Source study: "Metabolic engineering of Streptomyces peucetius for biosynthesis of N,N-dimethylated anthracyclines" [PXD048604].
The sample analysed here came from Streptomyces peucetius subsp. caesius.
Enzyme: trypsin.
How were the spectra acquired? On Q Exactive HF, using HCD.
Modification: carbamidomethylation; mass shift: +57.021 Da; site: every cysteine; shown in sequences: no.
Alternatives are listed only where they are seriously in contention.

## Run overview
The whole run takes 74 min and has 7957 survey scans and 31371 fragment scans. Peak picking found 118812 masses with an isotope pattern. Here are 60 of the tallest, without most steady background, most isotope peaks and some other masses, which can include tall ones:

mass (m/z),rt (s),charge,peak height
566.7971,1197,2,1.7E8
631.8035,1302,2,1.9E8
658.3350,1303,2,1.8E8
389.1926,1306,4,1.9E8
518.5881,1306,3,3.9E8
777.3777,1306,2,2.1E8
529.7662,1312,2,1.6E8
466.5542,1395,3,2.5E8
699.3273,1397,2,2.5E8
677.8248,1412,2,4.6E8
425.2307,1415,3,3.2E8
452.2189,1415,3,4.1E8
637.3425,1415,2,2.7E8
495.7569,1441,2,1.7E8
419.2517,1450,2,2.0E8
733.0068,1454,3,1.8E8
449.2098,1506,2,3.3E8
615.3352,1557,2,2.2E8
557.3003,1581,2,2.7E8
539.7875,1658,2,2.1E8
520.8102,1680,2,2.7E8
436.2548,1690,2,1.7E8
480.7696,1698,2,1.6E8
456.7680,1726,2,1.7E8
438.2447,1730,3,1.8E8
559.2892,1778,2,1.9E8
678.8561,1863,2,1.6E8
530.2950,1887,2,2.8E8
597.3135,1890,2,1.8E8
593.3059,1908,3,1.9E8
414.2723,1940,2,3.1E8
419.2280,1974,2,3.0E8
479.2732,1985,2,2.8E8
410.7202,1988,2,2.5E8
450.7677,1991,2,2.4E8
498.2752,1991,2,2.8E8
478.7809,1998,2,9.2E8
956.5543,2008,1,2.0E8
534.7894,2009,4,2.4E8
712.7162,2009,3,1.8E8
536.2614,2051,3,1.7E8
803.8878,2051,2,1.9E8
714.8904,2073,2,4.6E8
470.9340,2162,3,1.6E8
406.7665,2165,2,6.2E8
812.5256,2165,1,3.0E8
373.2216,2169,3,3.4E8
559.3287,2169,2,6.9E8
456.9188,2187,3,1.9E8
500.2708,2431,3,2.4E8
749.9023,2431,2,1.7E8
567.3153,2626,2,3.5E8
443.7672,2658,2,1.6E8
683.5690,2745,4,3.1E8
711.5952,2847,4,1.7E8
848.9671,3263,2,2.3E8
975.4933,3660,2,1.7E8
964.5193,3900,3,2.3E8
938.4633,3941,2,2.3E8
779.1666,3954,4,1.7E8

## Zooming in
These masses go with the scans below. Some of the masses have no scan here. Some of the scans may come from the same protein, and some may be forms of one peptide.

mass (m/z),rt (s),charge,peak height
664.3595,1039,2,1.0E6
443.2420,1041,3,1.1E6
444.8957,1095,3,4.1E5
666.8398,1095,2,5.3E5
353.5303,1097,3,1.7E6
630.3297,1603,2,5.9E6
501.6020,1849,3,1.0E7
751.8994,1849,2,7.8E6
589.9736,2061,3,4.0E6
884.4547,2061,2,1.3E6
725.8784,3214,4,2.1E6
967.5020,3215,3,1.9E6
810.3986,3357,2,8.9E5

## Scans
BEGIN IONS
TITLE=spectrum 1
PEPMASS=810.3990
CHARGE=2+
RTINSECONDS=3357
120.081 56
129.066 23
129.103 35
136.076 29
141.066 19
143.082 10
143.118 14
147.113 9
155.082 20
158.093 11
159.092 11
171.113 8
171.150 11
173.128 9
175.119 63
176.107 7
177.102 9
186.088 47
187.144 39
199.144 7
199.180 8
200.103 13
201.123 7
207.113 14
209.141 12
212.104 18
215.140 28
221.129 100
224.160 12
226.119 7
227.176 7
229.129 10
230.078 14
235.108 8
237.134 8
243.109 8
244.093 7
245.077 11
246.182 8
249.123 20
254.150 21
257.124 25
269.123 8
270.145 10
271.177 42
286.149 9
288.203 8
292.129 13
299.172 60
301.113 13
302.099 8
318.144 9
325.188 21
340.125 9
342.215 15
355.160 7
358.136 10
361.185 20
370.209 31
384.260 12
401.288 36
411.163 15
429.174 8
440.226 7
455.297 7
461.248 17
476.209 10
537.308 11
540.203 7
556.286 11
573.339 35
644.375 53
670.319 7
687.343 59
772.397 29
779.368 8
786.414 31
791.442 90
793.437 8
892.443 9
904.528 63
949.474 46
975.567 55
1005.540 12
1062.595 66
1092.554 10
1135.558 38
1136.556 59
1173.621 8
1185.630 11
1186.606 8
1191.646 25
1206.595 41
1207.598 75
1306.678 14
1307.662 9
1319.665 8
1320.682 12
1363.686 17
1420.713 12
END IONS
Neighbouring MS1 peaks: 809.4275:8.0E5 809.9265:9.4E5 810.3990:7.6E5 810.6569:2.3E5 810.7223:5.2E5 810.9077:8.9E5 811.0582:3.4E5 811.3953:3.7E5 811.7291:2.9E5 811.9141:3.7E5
Best candidate: AGAGGDESALFAGDLLR
Match probability: 90%
What each peak is:
| m/z | ion |
|---|---|
| 120.081 | Imm-F |
| 129.066 | b2 |
| 158.093 | y1-NH3 |
| 175.119 | y1 |
| 186.088 | int. GAG |
| 200.103 | b3 |
| 229.129 | a4 |
| 230.078 | int. GGD |
| 243.109 | int. GAGG |
| 244.093 | int. AGD |
| 257.124 | b4 |
| 271.177 | y2-NH3 |
| 288.203 | y2 |
| 301.113 | int. AGGD |
| 302.099 | int. GDE |
| 384.260 | y3-NH3 |
| 401.288 | y3 |
| 411.163 | b6-H2O |
| 429.174 | b6 |
| 540.203 | b7-H2O |
| 573.339 | y5 |
| 644.375 | y6 |
| 791.442 | y7 |
| 904.528 | y8 |
| 975.567 | y9 |
| 1062.595 | y10 |
| 1173.621 | y11-H2O |
| 1191.646 | y11 |
| 1306.678 | y12 |
| 1363.686 | y13 |
| 1420.713 | y14 |

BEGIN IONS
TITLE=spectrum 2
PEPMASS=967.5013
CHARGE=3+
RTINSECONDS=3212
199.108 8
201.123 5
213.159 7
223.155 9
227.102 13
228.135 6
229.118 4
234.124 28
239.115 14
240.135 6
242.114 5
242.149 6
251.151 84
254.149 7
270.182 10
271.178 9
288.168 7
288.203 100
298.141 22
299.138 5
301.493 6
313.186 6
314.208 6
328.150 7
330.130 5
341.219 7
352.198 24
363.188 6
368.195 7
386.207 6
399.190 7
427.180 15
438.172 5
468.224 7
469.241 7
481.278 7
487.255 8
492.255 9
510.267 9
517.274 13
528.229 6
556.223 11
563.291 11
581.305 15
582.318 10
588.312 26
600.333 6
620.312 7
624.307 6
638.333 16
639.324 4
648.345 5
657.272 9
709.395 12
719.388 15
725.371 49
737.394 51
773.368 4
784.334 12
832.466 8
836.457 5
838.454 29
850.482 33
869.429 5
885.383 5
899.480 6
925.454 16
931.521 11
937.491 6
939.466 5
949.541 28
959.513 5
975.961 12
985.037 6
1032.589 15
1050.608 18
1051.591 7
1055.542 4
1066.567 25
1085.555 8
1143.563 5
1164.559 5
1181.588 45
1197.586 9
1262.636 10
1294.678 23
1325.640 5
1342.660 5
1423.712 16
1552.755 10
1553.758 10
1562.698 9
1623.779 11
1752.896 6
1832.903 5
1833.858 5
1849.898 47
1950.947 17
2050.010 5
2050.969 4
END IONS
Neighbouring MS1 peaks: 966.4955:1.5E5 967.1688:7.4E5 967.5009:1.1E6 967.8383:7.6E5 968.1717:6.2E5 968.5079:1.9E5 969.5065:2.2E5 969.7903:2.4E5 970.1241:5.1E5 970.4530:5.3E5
Best candidate: IHTSAAGVLVTPEAEEIDVEIHANDLR at M+1
Match probability: 99%
What each peak is:
| m/z | ion |
|---|---|
| 199.108 | int. TP |
| 201.123 | int. VT |
| 213.159 | int. VL |
| 223.155 | a2 |
| 227.102 | int. PE |
| 228.135 | int. AGV |
| 229.118 | int. ID |
| 239.115 | int. HT |
| 251.151 | b2 |
| 270.182 | int. GVL |
| 271.178 | y2-NH3 |
| 288.203 | y2 |
| 298.141 | int. PEA |
| 314.208 | int. LVT |
| 328.150 | int. TPE |
| 330.130 | int. EAE |
| 341.219 | int. AGVL |
| 352.198 | b3 |
| 363.188 | y6++ |
| 386.207 | y3-NH3 |
| 399.190 | int. TPEA |
| 427.180 | int. PEAE |
| 438.172 | int. HAND |
| 492.255 | b5-H2O |
| 510.267 | b5 |
| 517.274 | y4 |
| 556.223 | int. PEAEE |
| 563.291 | b6-H2O |
| 581.305 | b6 |
| 588.312 | y5 |
| 620.312 | b7-H2O |
| 638.333 | b7 |
| 639.324 | y11-NH3++ |
| 709.395 | a8 |
| 719.388 | b8-H2O |
| 725.371 | y6 |
| 737.394 | b8 |
| 832.466 | b9-H2O |
| 838.454 | y7 |
| 850.482 | b9 |
| 925.454 | y16++ |
| 949.541 | b10 |
| 1032.589 | b11-H2O |
| 1066.567 | y9 |
| 1164.559 | y10-NH3 |
| 1181.588 | y10 |
| 1294.678 | y11 |
| 1423.712 | y12 |
| 1552.755 | y13 |
| 1553.758 | y13 isotope |
| 1849.898 | y16 |
| 1950.947 | y17 |
| 2050.010 | y18 |

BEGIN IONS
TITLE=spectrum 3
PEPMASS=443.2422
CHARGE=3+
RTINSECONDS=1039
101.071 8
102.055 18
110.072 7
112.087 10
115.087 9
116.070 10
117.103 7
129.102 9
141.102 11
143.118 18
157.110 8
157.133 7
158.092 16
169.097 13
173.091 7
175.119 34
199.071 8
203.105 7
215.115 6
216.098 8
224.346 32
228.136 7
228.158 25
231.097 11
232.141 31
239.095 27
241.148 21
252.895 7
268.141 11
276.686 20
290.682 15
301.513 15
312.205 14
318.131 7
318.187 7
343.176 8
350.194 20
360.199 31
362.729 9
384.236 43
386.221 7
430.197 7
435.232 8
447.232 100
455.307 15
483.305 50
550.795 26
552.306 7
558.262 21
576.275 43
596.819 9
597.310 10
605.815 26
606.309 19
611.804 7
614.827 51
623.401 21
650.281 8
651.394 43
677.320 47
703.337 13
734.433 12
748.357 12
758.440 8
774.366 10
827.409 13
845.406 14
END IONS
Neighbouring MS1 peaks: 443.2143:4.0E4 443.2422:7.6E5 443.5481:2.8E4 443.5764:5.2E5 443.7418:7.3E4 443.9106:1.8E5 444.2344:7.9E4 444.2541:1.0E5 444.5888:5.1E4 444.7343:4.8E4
Best candidate: VQRVPATESQGR
Match probability: 99%
What each peak is:
| m/z | ion |
|---|---|
| 101.071 | Imm-Q |
| 102.055 | Imm-E |
| 112.087 | Imm-R-NH3 |
| 141.102 | int. PA-CO |
| 157.110 | y1-H2O |
| 158.092 | y1-NH3 |
| 169.097 | int. PA |
| 173.091 | int. AT |
| 175.119 | y1 |
| 203.105 | int. TE-CO |
| 215.115 | y2-NH3 |
| 216.098 | int. SQ |
| 228.136 | b2 |
| 231.097 | int. TE |
| 232.141 | y2 |
| 290.682 | b5++ |
| 318.131 | int. TES |
| 343.176 | y3-NH3 |
| 360.199 | y3 |
| 384.236 | b3 |
| 447.232 | y4 |
| 455.307 | a4 |
| 483.305 | b4 |
| 550.795 | y10++ |
| 558.262 | y5-H2O |
| 576.275 | y5 |
| 605.815 | y11-H2O++ |
| 606.309 | y11-NH3++ |
| 614.827 | y11++ |
| 623.401 | a6 |
| 651.394 | b6 |
| 677.320 | y6 |
| 734.433 | b7-H2O |
| 748.357 | y7 |
| 827.409 | y8-H2O |
| 845.406 | y8 |

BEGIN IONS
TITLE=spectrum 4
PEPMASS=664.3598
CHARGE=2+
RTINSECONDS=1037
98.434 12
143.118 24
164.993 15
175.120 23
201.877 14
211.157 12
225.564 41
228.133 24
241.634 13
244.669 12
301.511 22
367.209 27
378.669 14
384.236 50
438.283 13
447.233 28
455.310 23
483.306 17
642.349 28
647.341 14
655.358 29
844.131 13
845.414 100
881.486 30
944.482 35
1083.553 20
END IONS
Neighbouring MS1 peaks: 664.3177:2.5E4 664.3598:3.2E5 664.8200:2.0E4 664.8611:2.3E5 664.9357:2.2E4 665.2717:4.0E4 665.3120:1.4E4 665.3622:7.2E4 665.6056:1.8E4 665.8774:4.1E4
Same neutral mass as scan 3, in a different charge state and at about the same time. The peaks in common include that scan's b2, b3, b4, y1, y4 and y8.
Best candidate: VQRVPATESQGR
Match probability: 90%
What each peak is:
| m/z | ion |
|---|---|
| 175.120 | y1 |
| 228.133 | b2 |
| 367.209 | b3-NH3 |
| 384.236 | b3 |
| 447.233 | y4 |
| 455.310 | a4 |
| 483.306 | b4 |
| 655.358 | parent-H2O++ |
| 845.414 | y8 |
| 881.486 | b8 |
| 944.482 | y9 |
| 1083.553 | y10-NH3 |

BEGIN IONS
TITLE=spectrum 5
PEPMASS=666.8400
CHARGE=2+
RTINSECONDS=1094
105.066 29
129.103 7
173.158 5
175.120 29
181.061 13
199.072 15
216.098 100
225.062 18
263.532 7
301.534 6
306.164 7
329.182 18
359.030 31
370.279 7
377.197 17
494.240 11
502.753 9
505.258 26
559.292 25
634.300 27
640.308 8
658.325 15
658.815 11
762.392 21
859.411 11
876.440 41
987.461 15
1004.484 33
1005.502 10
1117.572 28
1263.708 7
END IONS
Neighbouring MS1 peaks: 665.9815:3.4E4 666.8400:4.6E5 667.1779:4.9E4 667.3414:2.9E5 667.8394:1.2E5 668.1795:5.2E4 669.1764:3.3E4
Best candidate: SQLQNKEQAMR
Match probability: 99%
What each peak is:
| m/z | ion |
|---|---|
| 175.120 | y1 |
| 199.072 | b2-NH3 |
| 216.098 | b2 |
| 306.164 | y2 |
| 329.182 | b3 |
| 377.197 | y3 |
| 494.240 | y8-NH3++ |
| 502.753 | y8++ |
| 505.258 | y4 |
| 559.292 | y9++ |
| 634.300 | y5 |
| 658.325 | parent-NH3++ |
| 762.392 | y6 |
| 859.411 | y7-NH3 |
| 876.440 | y7 |
| 987.461 | y8-NH3 |
| 1004.484 | y8 |
| 1117.572 | y9 |

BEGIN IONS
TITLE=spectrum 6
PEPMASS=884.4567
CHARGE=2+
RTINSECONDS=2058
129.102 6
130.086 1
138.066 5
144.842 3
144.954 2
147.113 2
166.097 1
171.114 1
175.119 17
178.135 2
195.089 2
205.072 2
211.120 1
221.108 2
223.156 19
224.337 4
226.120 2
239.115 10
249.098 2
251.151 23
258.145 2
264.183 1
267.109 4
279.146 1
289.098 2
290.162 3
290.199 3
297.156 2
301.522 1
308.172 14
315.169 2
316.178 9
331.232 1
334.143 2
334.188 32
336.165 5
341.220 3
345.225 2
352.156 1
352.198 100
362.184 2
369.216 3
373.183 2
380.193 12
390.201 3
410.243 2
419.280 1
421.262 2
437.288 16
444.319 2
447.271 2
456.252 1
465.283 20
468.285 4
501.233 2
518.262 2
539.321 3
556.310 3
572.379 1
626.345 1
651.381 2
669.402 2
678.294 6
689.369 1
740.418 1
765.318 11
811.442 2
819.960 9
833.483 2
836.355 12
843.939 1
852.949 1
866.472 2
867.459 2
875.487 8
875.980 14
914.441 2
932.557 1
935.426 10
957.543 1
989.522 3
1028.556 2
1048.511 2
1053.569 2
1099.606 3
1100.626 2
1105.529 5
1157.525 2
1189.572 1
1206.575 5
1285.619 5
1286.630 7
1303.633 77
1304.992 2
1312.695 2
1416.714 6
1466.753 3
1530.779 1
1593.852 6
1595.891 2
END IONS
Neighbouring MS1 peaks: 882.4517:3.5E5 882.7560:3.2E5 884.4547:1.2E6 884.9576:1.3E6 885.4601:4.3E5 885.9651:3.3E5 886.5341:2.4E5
Best candidate: ITHLPTGIVASCQNEK
Match probability: 99%
What each peak is:
| m/z | ion |
|---|---|
| 129.102 | y1-H2O |
| 130.086 | y1-NH3 |
| 147.113 | y1 |
| 171.114 | int. GI |
| 211.120 | int. TH-CO |
| 223.156 | int. HL-CO |
| 239.115 | int. TH |
| 251.151 | int. HL |
| 258.145 | y2-H2O |
| 289.098 | int. CQ |
| 334.188 | b3-H2O |
| 341.220 | int. GIVA |
| 352.198 | b3 |
| 369.216 | int. LPTG |
| 390.201 | y3 |
| 437.288 | a4 |
| 447.271 | b4-H2O |
| 465.283 | b4 |
| 468.285 | int. PTGIV |
| 501.233 | y4-NH3 |
| 518.262 | y4 |
| 539.321 | int. PTGIVA |
| 678.294 | y5 |
| 765.318 | y6 |
| 833.483 | b8 |
| 836.355 | y7 |
| 932.557 | b9 |
| 935.426 | y8 |
| 1048.511 | y9 |
| 1105.529 | y10 |
| 1189.572 | y11-NH3 |
| 1206.575 | y11 |
| 1285.619 | y12-H2O |
| 1286.630 | y12-H2O isotope |
| 1303.633 | y12 |
| 1416.714 | y13 |

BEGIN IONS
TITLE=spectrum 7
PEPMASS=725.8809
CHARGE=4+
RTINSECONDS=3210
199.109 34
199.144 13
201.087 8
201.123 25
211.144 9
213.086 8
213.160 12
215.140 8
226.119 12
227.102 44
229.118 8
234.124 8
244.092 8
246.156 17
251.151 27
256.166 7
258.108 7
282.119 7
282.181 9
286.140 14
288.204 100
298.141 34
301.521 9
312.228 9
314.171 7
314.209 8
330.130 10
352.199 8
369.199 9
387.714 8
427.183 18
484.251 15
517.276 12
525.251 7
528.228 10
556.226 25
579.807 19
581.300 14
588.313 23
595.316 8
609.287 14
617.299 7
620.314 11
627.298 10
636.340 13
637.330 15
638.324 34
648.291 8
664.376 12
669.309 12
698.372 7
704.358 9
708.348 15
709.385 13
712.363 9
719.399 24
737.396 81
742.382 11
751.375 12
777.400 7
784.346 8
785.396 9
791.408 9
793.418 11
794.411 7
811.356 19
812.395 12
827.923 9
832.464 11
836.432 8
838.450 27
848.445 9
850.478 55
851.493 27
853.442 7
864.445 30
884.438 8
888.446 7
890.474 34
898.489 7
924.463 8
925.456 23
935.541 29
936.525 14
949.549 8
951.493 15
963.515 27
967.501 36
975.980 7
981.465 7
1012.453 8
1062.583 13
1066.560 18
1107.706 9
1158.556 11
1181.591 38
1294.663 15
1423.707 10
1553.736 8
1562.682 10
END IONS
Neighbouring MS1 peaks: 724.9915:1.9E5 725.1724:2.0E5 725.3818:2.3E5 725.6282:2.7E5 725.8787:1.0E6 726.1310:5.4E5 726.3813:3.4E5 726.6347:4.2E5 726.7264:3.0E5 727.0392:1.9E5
Best candidate: IHTSAAGVLVTPEAEEIDVEIHANDLR at M+1
Match probability: 99%
What each peak is:
| m/z | ion |
|---|---|
| 199.109 | int. TP |
| 201.087 | int. EA |
| 201.123 | int. VT |
| 213.160 | int. VL |
| 227.102 | int. PE |
| 229.118 | int. ID |
| 251.151 | b2 |
| 286.140 | y5-NH3++ |
| 288.204 | y2 |
| 298.141 | int. PEA |
| 312.228 | int. VLV |
| 314.209 | int. LVT |
| 330.130 | int. EAE |
| 352.199 | b3 |
| 369.199 | b8++ |
| 427.183 | int. PEAE |
| 484.251 | y8++ |
| 517.276 | y4 |
| 556.226 | int. PEAEE |
| 581.300 | b6 |
| 588.313 | y5 |
| 617.299 | y16+++ |
| 620.314 | b7-H2O |
| 638.324 | b7 |
| 669.309 | int. PEAEEI |
| 708.348 | y6-NH3 |
| 712.363 | y12++ |
| 737.396 | b8 |
| 794.411 | b16-H2O++ |
| 812.395 | y14++ |
| 832.464 | b9-H2O |
| 838.450 | y7 |
| 850.478 | b9 |
| 925.456 | y16++ |
| 949.549 | b10 |
| 967.501 | y8 |
| 975.980 | y17++ |
| 1066.560 | y9 |
| 1181.591 | y10 |
| 1294.663 | y11 |
| 1423.707 | y12 |

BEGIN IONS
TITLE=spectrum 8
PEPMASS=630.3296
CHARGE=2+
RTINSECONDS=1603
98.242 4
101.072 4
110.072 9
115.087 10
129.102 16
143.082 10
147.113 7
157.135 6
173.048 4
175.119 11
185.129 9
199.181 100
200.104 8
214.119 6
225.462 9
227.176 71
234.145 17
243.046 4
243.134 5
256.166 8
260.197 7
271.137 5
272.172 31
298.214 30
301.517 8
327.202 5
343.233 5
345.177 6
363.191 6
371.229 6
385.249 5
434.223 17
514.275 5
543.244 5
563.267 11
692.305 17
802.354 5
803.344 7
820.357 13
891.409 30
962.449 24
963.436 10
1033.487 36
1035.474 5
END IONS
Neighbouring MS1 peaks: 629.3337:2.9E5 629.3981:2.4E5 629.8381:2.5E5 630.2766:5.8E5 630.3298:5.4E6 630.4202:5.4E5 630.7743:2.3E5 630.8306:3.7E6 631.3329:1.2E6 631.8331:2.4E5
Best candidate: LLAAAQEEAESK
Match probability: 99%
What each peak is:
| m/z | ion |
|---|---|
| 101.072 | Imm-Q |
| 115.087 | int. AA-CO |
| 129.102 | y1-H2O |
| 143.082 | int. AA |
| 147.113 | y1 |
| 157.135 | int. LA-CO |
| 185.129 | int. LA |
| 199.181 | a2 |
| 200.104 | int. AQ |
| 214.119 | int. AAA |
| 227.176 | b2 |
| 234.145 | y2 |
| 256.166 | int. LAA |
| 298.214 | b3 |
| 327.202 | int. LAAA |
| 345.177 | y3-H2O |
| 363.191 | y3 |
| 434.223 | y4 |
| 563.267 | y5 |
| 692.305 | y6 |
| 802.354 | y7-H2O |
| 803.344 | y7-NH3 |
| 820.357 | y7 |
| 891.409 | y8 |
| 962.449 | y9 |
| 1033.487 | y10 |

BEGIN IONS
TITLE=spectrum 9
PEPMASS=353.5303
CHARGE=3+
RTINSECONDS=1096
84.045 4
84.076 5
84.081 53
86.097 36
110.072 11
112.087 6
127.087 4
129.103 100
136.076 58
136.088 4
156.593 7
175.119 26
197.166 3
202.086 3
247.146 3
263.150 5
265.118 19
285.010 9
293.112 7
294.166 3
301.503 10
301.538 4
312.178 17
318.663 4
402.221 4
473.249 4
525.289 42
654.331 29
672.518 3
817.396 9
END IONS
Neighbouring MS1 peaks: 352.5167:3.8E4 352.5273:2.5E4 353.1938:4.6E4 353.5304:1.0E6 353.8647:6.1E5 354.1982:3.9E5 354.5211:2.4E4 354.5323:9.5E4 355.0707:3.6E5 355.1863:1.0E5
Best candidate: LKYEGGVHR
Match probability: 99%
What each peak is:
| m/z | ion |
|---|---|
| 84.045 | Imm-E-H2O |
| 84.081 | Imm-K-NH3 |
| 86.097 | Imm-L/I |
| 110.072 | Imm-H |
| 112.087 | Imm-R-NH3 |
| 136.076 | Imm-Y |
| 156.593 | y2++ |
| 175.119 | y1 |
| 263.150 | y5++ |
| 265.118 | int. YE-CO |
| 293.112 | int. YE |
| 294.166 | y2-H2O |
| 312.178 | y2 |
| 318.663 | y6-H2O++ |
| 473.249 | y8++ |
| 525.289 | y5 |
| 654.331 | y6 |
| 817.396 | y7 |

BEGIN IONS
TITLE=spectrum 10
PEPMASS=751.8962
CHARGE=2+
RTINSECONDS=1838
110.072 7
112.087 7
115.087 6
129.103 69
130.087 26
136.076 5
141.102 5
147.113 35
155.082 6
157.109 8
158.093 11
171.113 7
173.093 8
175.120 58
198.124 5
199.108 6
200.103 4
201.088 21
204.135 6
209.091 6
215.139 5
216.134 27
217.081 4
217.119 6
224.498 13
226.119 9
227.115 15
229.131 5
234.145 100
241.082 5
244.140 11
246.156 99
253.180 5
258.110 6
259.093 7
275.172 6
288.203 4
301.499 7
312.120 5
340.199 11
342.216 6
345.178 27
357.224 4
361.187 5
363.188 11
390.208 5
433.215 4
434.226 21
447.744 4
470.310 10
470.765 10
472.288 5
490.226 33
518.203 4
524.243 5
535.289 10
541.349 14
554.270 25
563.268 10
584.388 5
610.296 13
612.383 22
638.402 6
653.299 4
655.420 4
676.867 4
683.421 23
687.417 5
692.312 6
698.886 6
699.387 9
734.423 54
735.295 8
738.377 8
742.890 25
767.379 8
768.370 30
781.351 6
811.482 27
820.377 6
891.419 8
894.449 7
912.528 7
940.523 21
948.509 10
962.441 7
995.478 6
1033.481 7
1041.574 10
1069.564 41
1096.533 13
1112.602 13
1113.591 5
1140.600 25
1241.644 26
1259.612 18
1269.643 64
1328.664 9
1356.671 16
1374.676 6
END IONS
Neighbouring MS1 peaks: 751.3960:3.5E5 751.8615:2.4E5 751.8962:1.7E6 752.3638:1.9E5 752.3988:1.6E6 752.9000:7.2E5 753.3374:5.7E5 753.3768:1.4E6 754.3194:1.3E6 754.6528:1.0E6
Against scan 8, this peptide measures about 243.13 Da heavier. Recurring here: that scan's y1, y2, y3, y4, y5, y6, y9 and y10. Shifted by that mass: scan 8's b2 to 470.310 (b4 here), b3 to 541.349 (b5 here).
Best candidate: SRLLAAAQEEAESK
Match probability: 99%
What each peak is:
| m/z | ion |
|---|---|
| 112.087 | Imm-R-NH3 |
| 129.103 | y1-H2O |
| 130.087 | y1-NH3 |
| 147.113 | y1 |
| 173.093 | int. EA-CO |
| 200.103 | int. AQ |
| 201.088 | int. EA |
| 216.134 | y2-H2O |
| 217.081 | int. ES |
| 217.119 | y2-NH3 |
| 227.115 | b2-NH3 |
| 234.145 | y2 |
| 241.082 | int. EE-H2O |
| 244.140 | b2 |
| 258.110 | int. QE |
| 259.093 | int. EE |
| 340.199 | b3-NH3 |
| 342.216 | b7++ |
| 345.178 | y3-H2O |
| 357.224 | b3 |
| 363.188 | y3 |
| 434.226 | y4 |
| 470.310 | b4 |
| 470.765 | b9++ |
| 535.289 | b10++ |
| 541.349 | b5 |
| 563.268 | y5 |
| 584.388 | a6 |
| 612.383 | b6 |
| 683.421 | b7 |
| 692.312 | y6 |
| 742.890 | parent-H2O++ |
| 811.482 | b8 |
| 820.377 | y7 |
| 912.528 | a9 |
| 940.523 | b9 |
| 962.441 | y9 |
| 1033.481 | y10 |
| 1041.574 | a10 |
| 1069.564 | b10 |
| 1112.602 | a11 |
| 1140.600 | b11 |
| 1241.644 | y12-H2O |
| 1269.643 | b12 |
| 1356.671 | b13 |

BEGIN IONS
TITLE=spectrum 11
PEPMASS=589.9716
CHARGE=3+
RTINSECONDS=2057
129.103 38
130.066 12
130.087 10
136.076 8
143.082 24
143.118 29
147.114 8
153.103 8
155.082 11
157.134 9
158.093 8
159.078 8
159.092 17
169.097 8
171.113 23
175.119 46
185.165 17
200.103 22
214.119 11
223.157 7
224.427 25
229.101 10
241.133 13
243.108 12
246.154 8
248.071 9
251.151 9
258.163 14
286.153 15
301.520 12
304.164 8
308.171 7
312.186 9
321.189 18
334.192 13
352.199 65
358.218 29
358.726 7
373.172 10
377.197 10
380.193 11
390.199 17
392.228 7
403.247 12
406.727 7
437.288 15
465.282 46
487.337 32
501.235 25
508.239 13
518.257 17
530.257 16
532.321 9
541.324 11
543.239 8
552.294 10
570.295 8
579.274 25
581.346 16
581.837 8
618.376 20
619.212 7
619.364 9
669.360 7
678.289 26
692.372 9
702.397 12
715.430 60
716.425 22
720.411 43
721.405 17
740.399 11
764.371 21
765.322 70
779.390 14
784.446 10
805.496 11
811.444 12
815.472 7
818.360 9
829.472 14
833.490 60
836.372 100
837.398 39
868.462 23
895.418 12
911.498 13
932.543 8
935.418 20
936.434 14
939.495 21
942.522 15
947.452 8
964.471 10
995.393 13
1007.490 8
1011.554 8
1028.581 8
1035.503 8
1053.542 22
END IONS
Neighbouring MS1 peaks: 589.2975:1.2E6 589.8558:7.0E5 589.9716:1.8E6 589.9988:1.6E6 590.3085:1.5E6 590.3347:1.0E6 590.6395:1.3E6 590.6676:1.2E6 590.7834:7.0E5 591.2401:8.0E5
Same neutral mass as scan 6, at another charge and at about the same time. The peaks in common include scan 6's b9, y1, y3, y4, y5, y6, y7 and y8.
Best candidate: ITHLPTGIVASCQNEK
Match probability: 90%
What each peak is:
| m/z | ion |
|---|---|
| 129.103 | y1-H2O |
| 130.066 | y2-NH3++ |
| 130.087 | y1-NH3 |
| 147.114 | y1 |
| 334.192 | b3-H2O |
| 352.199 | b3 |
| 373.172 | y3-NH3 |
| 390.199 | y3 |
| 437.288 | a4 |
| 465.282 | b4 |
| 501.235 | y4-NH3 |
| 518.257 | y4 |
| 678.289 | y5 |
| 702.397 | b7-H2O |
| 720.411 | b7 |
| 765.322 | y6 |
| 805.496 | a8 |
| 815.472 | b8-H2O |
| 818.360 | y7-H2O |
| 833.490 | b8 |
| 836.372 | y7 |
| 932.543 | b9 |
| 935.418 | y8 |

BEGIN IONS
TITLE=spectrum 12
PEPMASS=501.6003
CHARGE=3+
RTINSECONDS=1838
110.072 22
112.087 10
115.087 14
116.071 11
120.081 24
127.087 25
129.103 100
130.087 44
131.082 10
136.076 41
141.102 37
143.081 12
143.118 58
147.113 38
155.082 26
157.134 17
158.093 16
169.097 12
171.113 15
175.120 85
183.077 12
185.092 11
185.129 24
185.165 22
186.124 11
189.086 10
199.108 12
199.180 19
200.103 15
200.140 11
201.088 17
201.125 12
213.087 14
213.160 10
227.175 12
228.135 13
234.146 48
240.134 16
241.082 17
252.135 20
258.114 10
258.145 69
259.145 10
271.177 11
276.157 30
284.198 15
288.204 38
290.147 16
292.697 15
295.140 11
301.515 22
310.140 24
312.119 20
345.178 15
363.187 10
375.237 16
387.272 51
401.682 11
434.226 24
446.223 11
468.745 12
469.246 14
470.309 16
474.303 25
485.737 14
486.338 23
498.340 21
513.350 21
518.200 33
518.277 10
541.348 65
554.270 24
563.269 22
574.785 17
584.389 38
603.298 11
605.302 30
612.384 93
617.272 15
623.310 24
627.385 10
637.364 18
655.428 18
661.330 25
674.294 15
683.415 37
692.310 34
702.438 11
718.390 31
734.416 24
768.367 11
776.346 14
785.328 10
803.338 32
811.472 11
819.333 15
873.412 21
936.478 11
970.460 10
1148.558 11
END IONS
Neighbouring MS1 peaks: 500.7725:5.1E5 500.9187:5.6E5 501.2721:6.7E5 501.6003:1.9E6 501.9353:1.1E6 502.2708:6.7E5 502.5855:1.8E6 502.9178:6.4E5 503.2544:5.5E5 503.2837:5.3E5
The same neutral mass as scan 10, in a different charge state and at about the same time. Shared peaks include that scan's b7, b8, y1, y2, y3, y4, y5 and y6.
Best candidate: SRLLAAAQEEAESK
Match probability: 99%
What each peak is:
| m/z | ion |
|---|---|
| 112.087 | Imm-R-NH3 |
| 129.103 | y1-H2O |
| 130.087 | y1-NH3 |
| 147.113 | y1 |
| 234.146 | y2 |
| 271.177 | b5++ |
| 345.178 | y3-H2O |
| 363.187 | y3 |
| 401.682 | y7-H2O++ |
| 434.226 | y4 |
| 470.309 | b4 |
| 513.350 | a5 |
| 541.348 | b5 |
| 563.269 | y5 |
| 584.389 | a6 |
| 612.384 | b6 |
| 655.428 | a7 |
| 674.294 | y6-H2O |
| 683.415 | b7 |
| 692.310 | y6 |
| 803.338 | y7-NH3 |
| 811.472 | b8 |

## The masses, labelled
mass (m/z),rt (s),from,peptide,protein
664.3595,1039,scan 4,VQRVPATESQGR,prfA
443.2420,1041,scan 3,VQRVPATESQGR,prfA
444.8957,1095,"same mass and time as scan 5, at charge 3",SQLQNKEQAMR,prfA
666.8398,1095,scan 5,SQLQNKEQAMR,prfA
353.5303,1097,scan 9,LKYEGGVHR,prfA
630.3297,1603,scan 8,LLAAAQEEAESK,prfA
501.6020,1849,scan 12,SRLLAAAQEEAESK,prfA
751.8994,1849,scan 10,SRLLAAAQEEAESK,prfA
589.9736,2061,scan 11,ITHLPTGIVASCQNEK,prfA
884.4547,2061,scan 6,ITHLPTGIVASCQNEK,prfA
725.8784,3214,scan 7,IHTSAAGVLVTPEAEEIDVEIHANDLR at M+1,prfA
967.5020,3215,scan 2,IHTSAAGVLVTPEAEEIDVEIHANDLR at M+1,prfA
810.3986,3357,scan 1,AGAGGDESALFAGDLLR,prfA

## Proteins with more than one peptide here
- Scans 1, 2, 3, 4, 5, 6, 7, 8, 9, 10, 11 and 12: 8 peptides of Peptide chain release factor 1 (prfA, A0ABY6ICG0). These scans cover residues 110-126, 178-225, 248-274 and 278-291 of its 359 residues.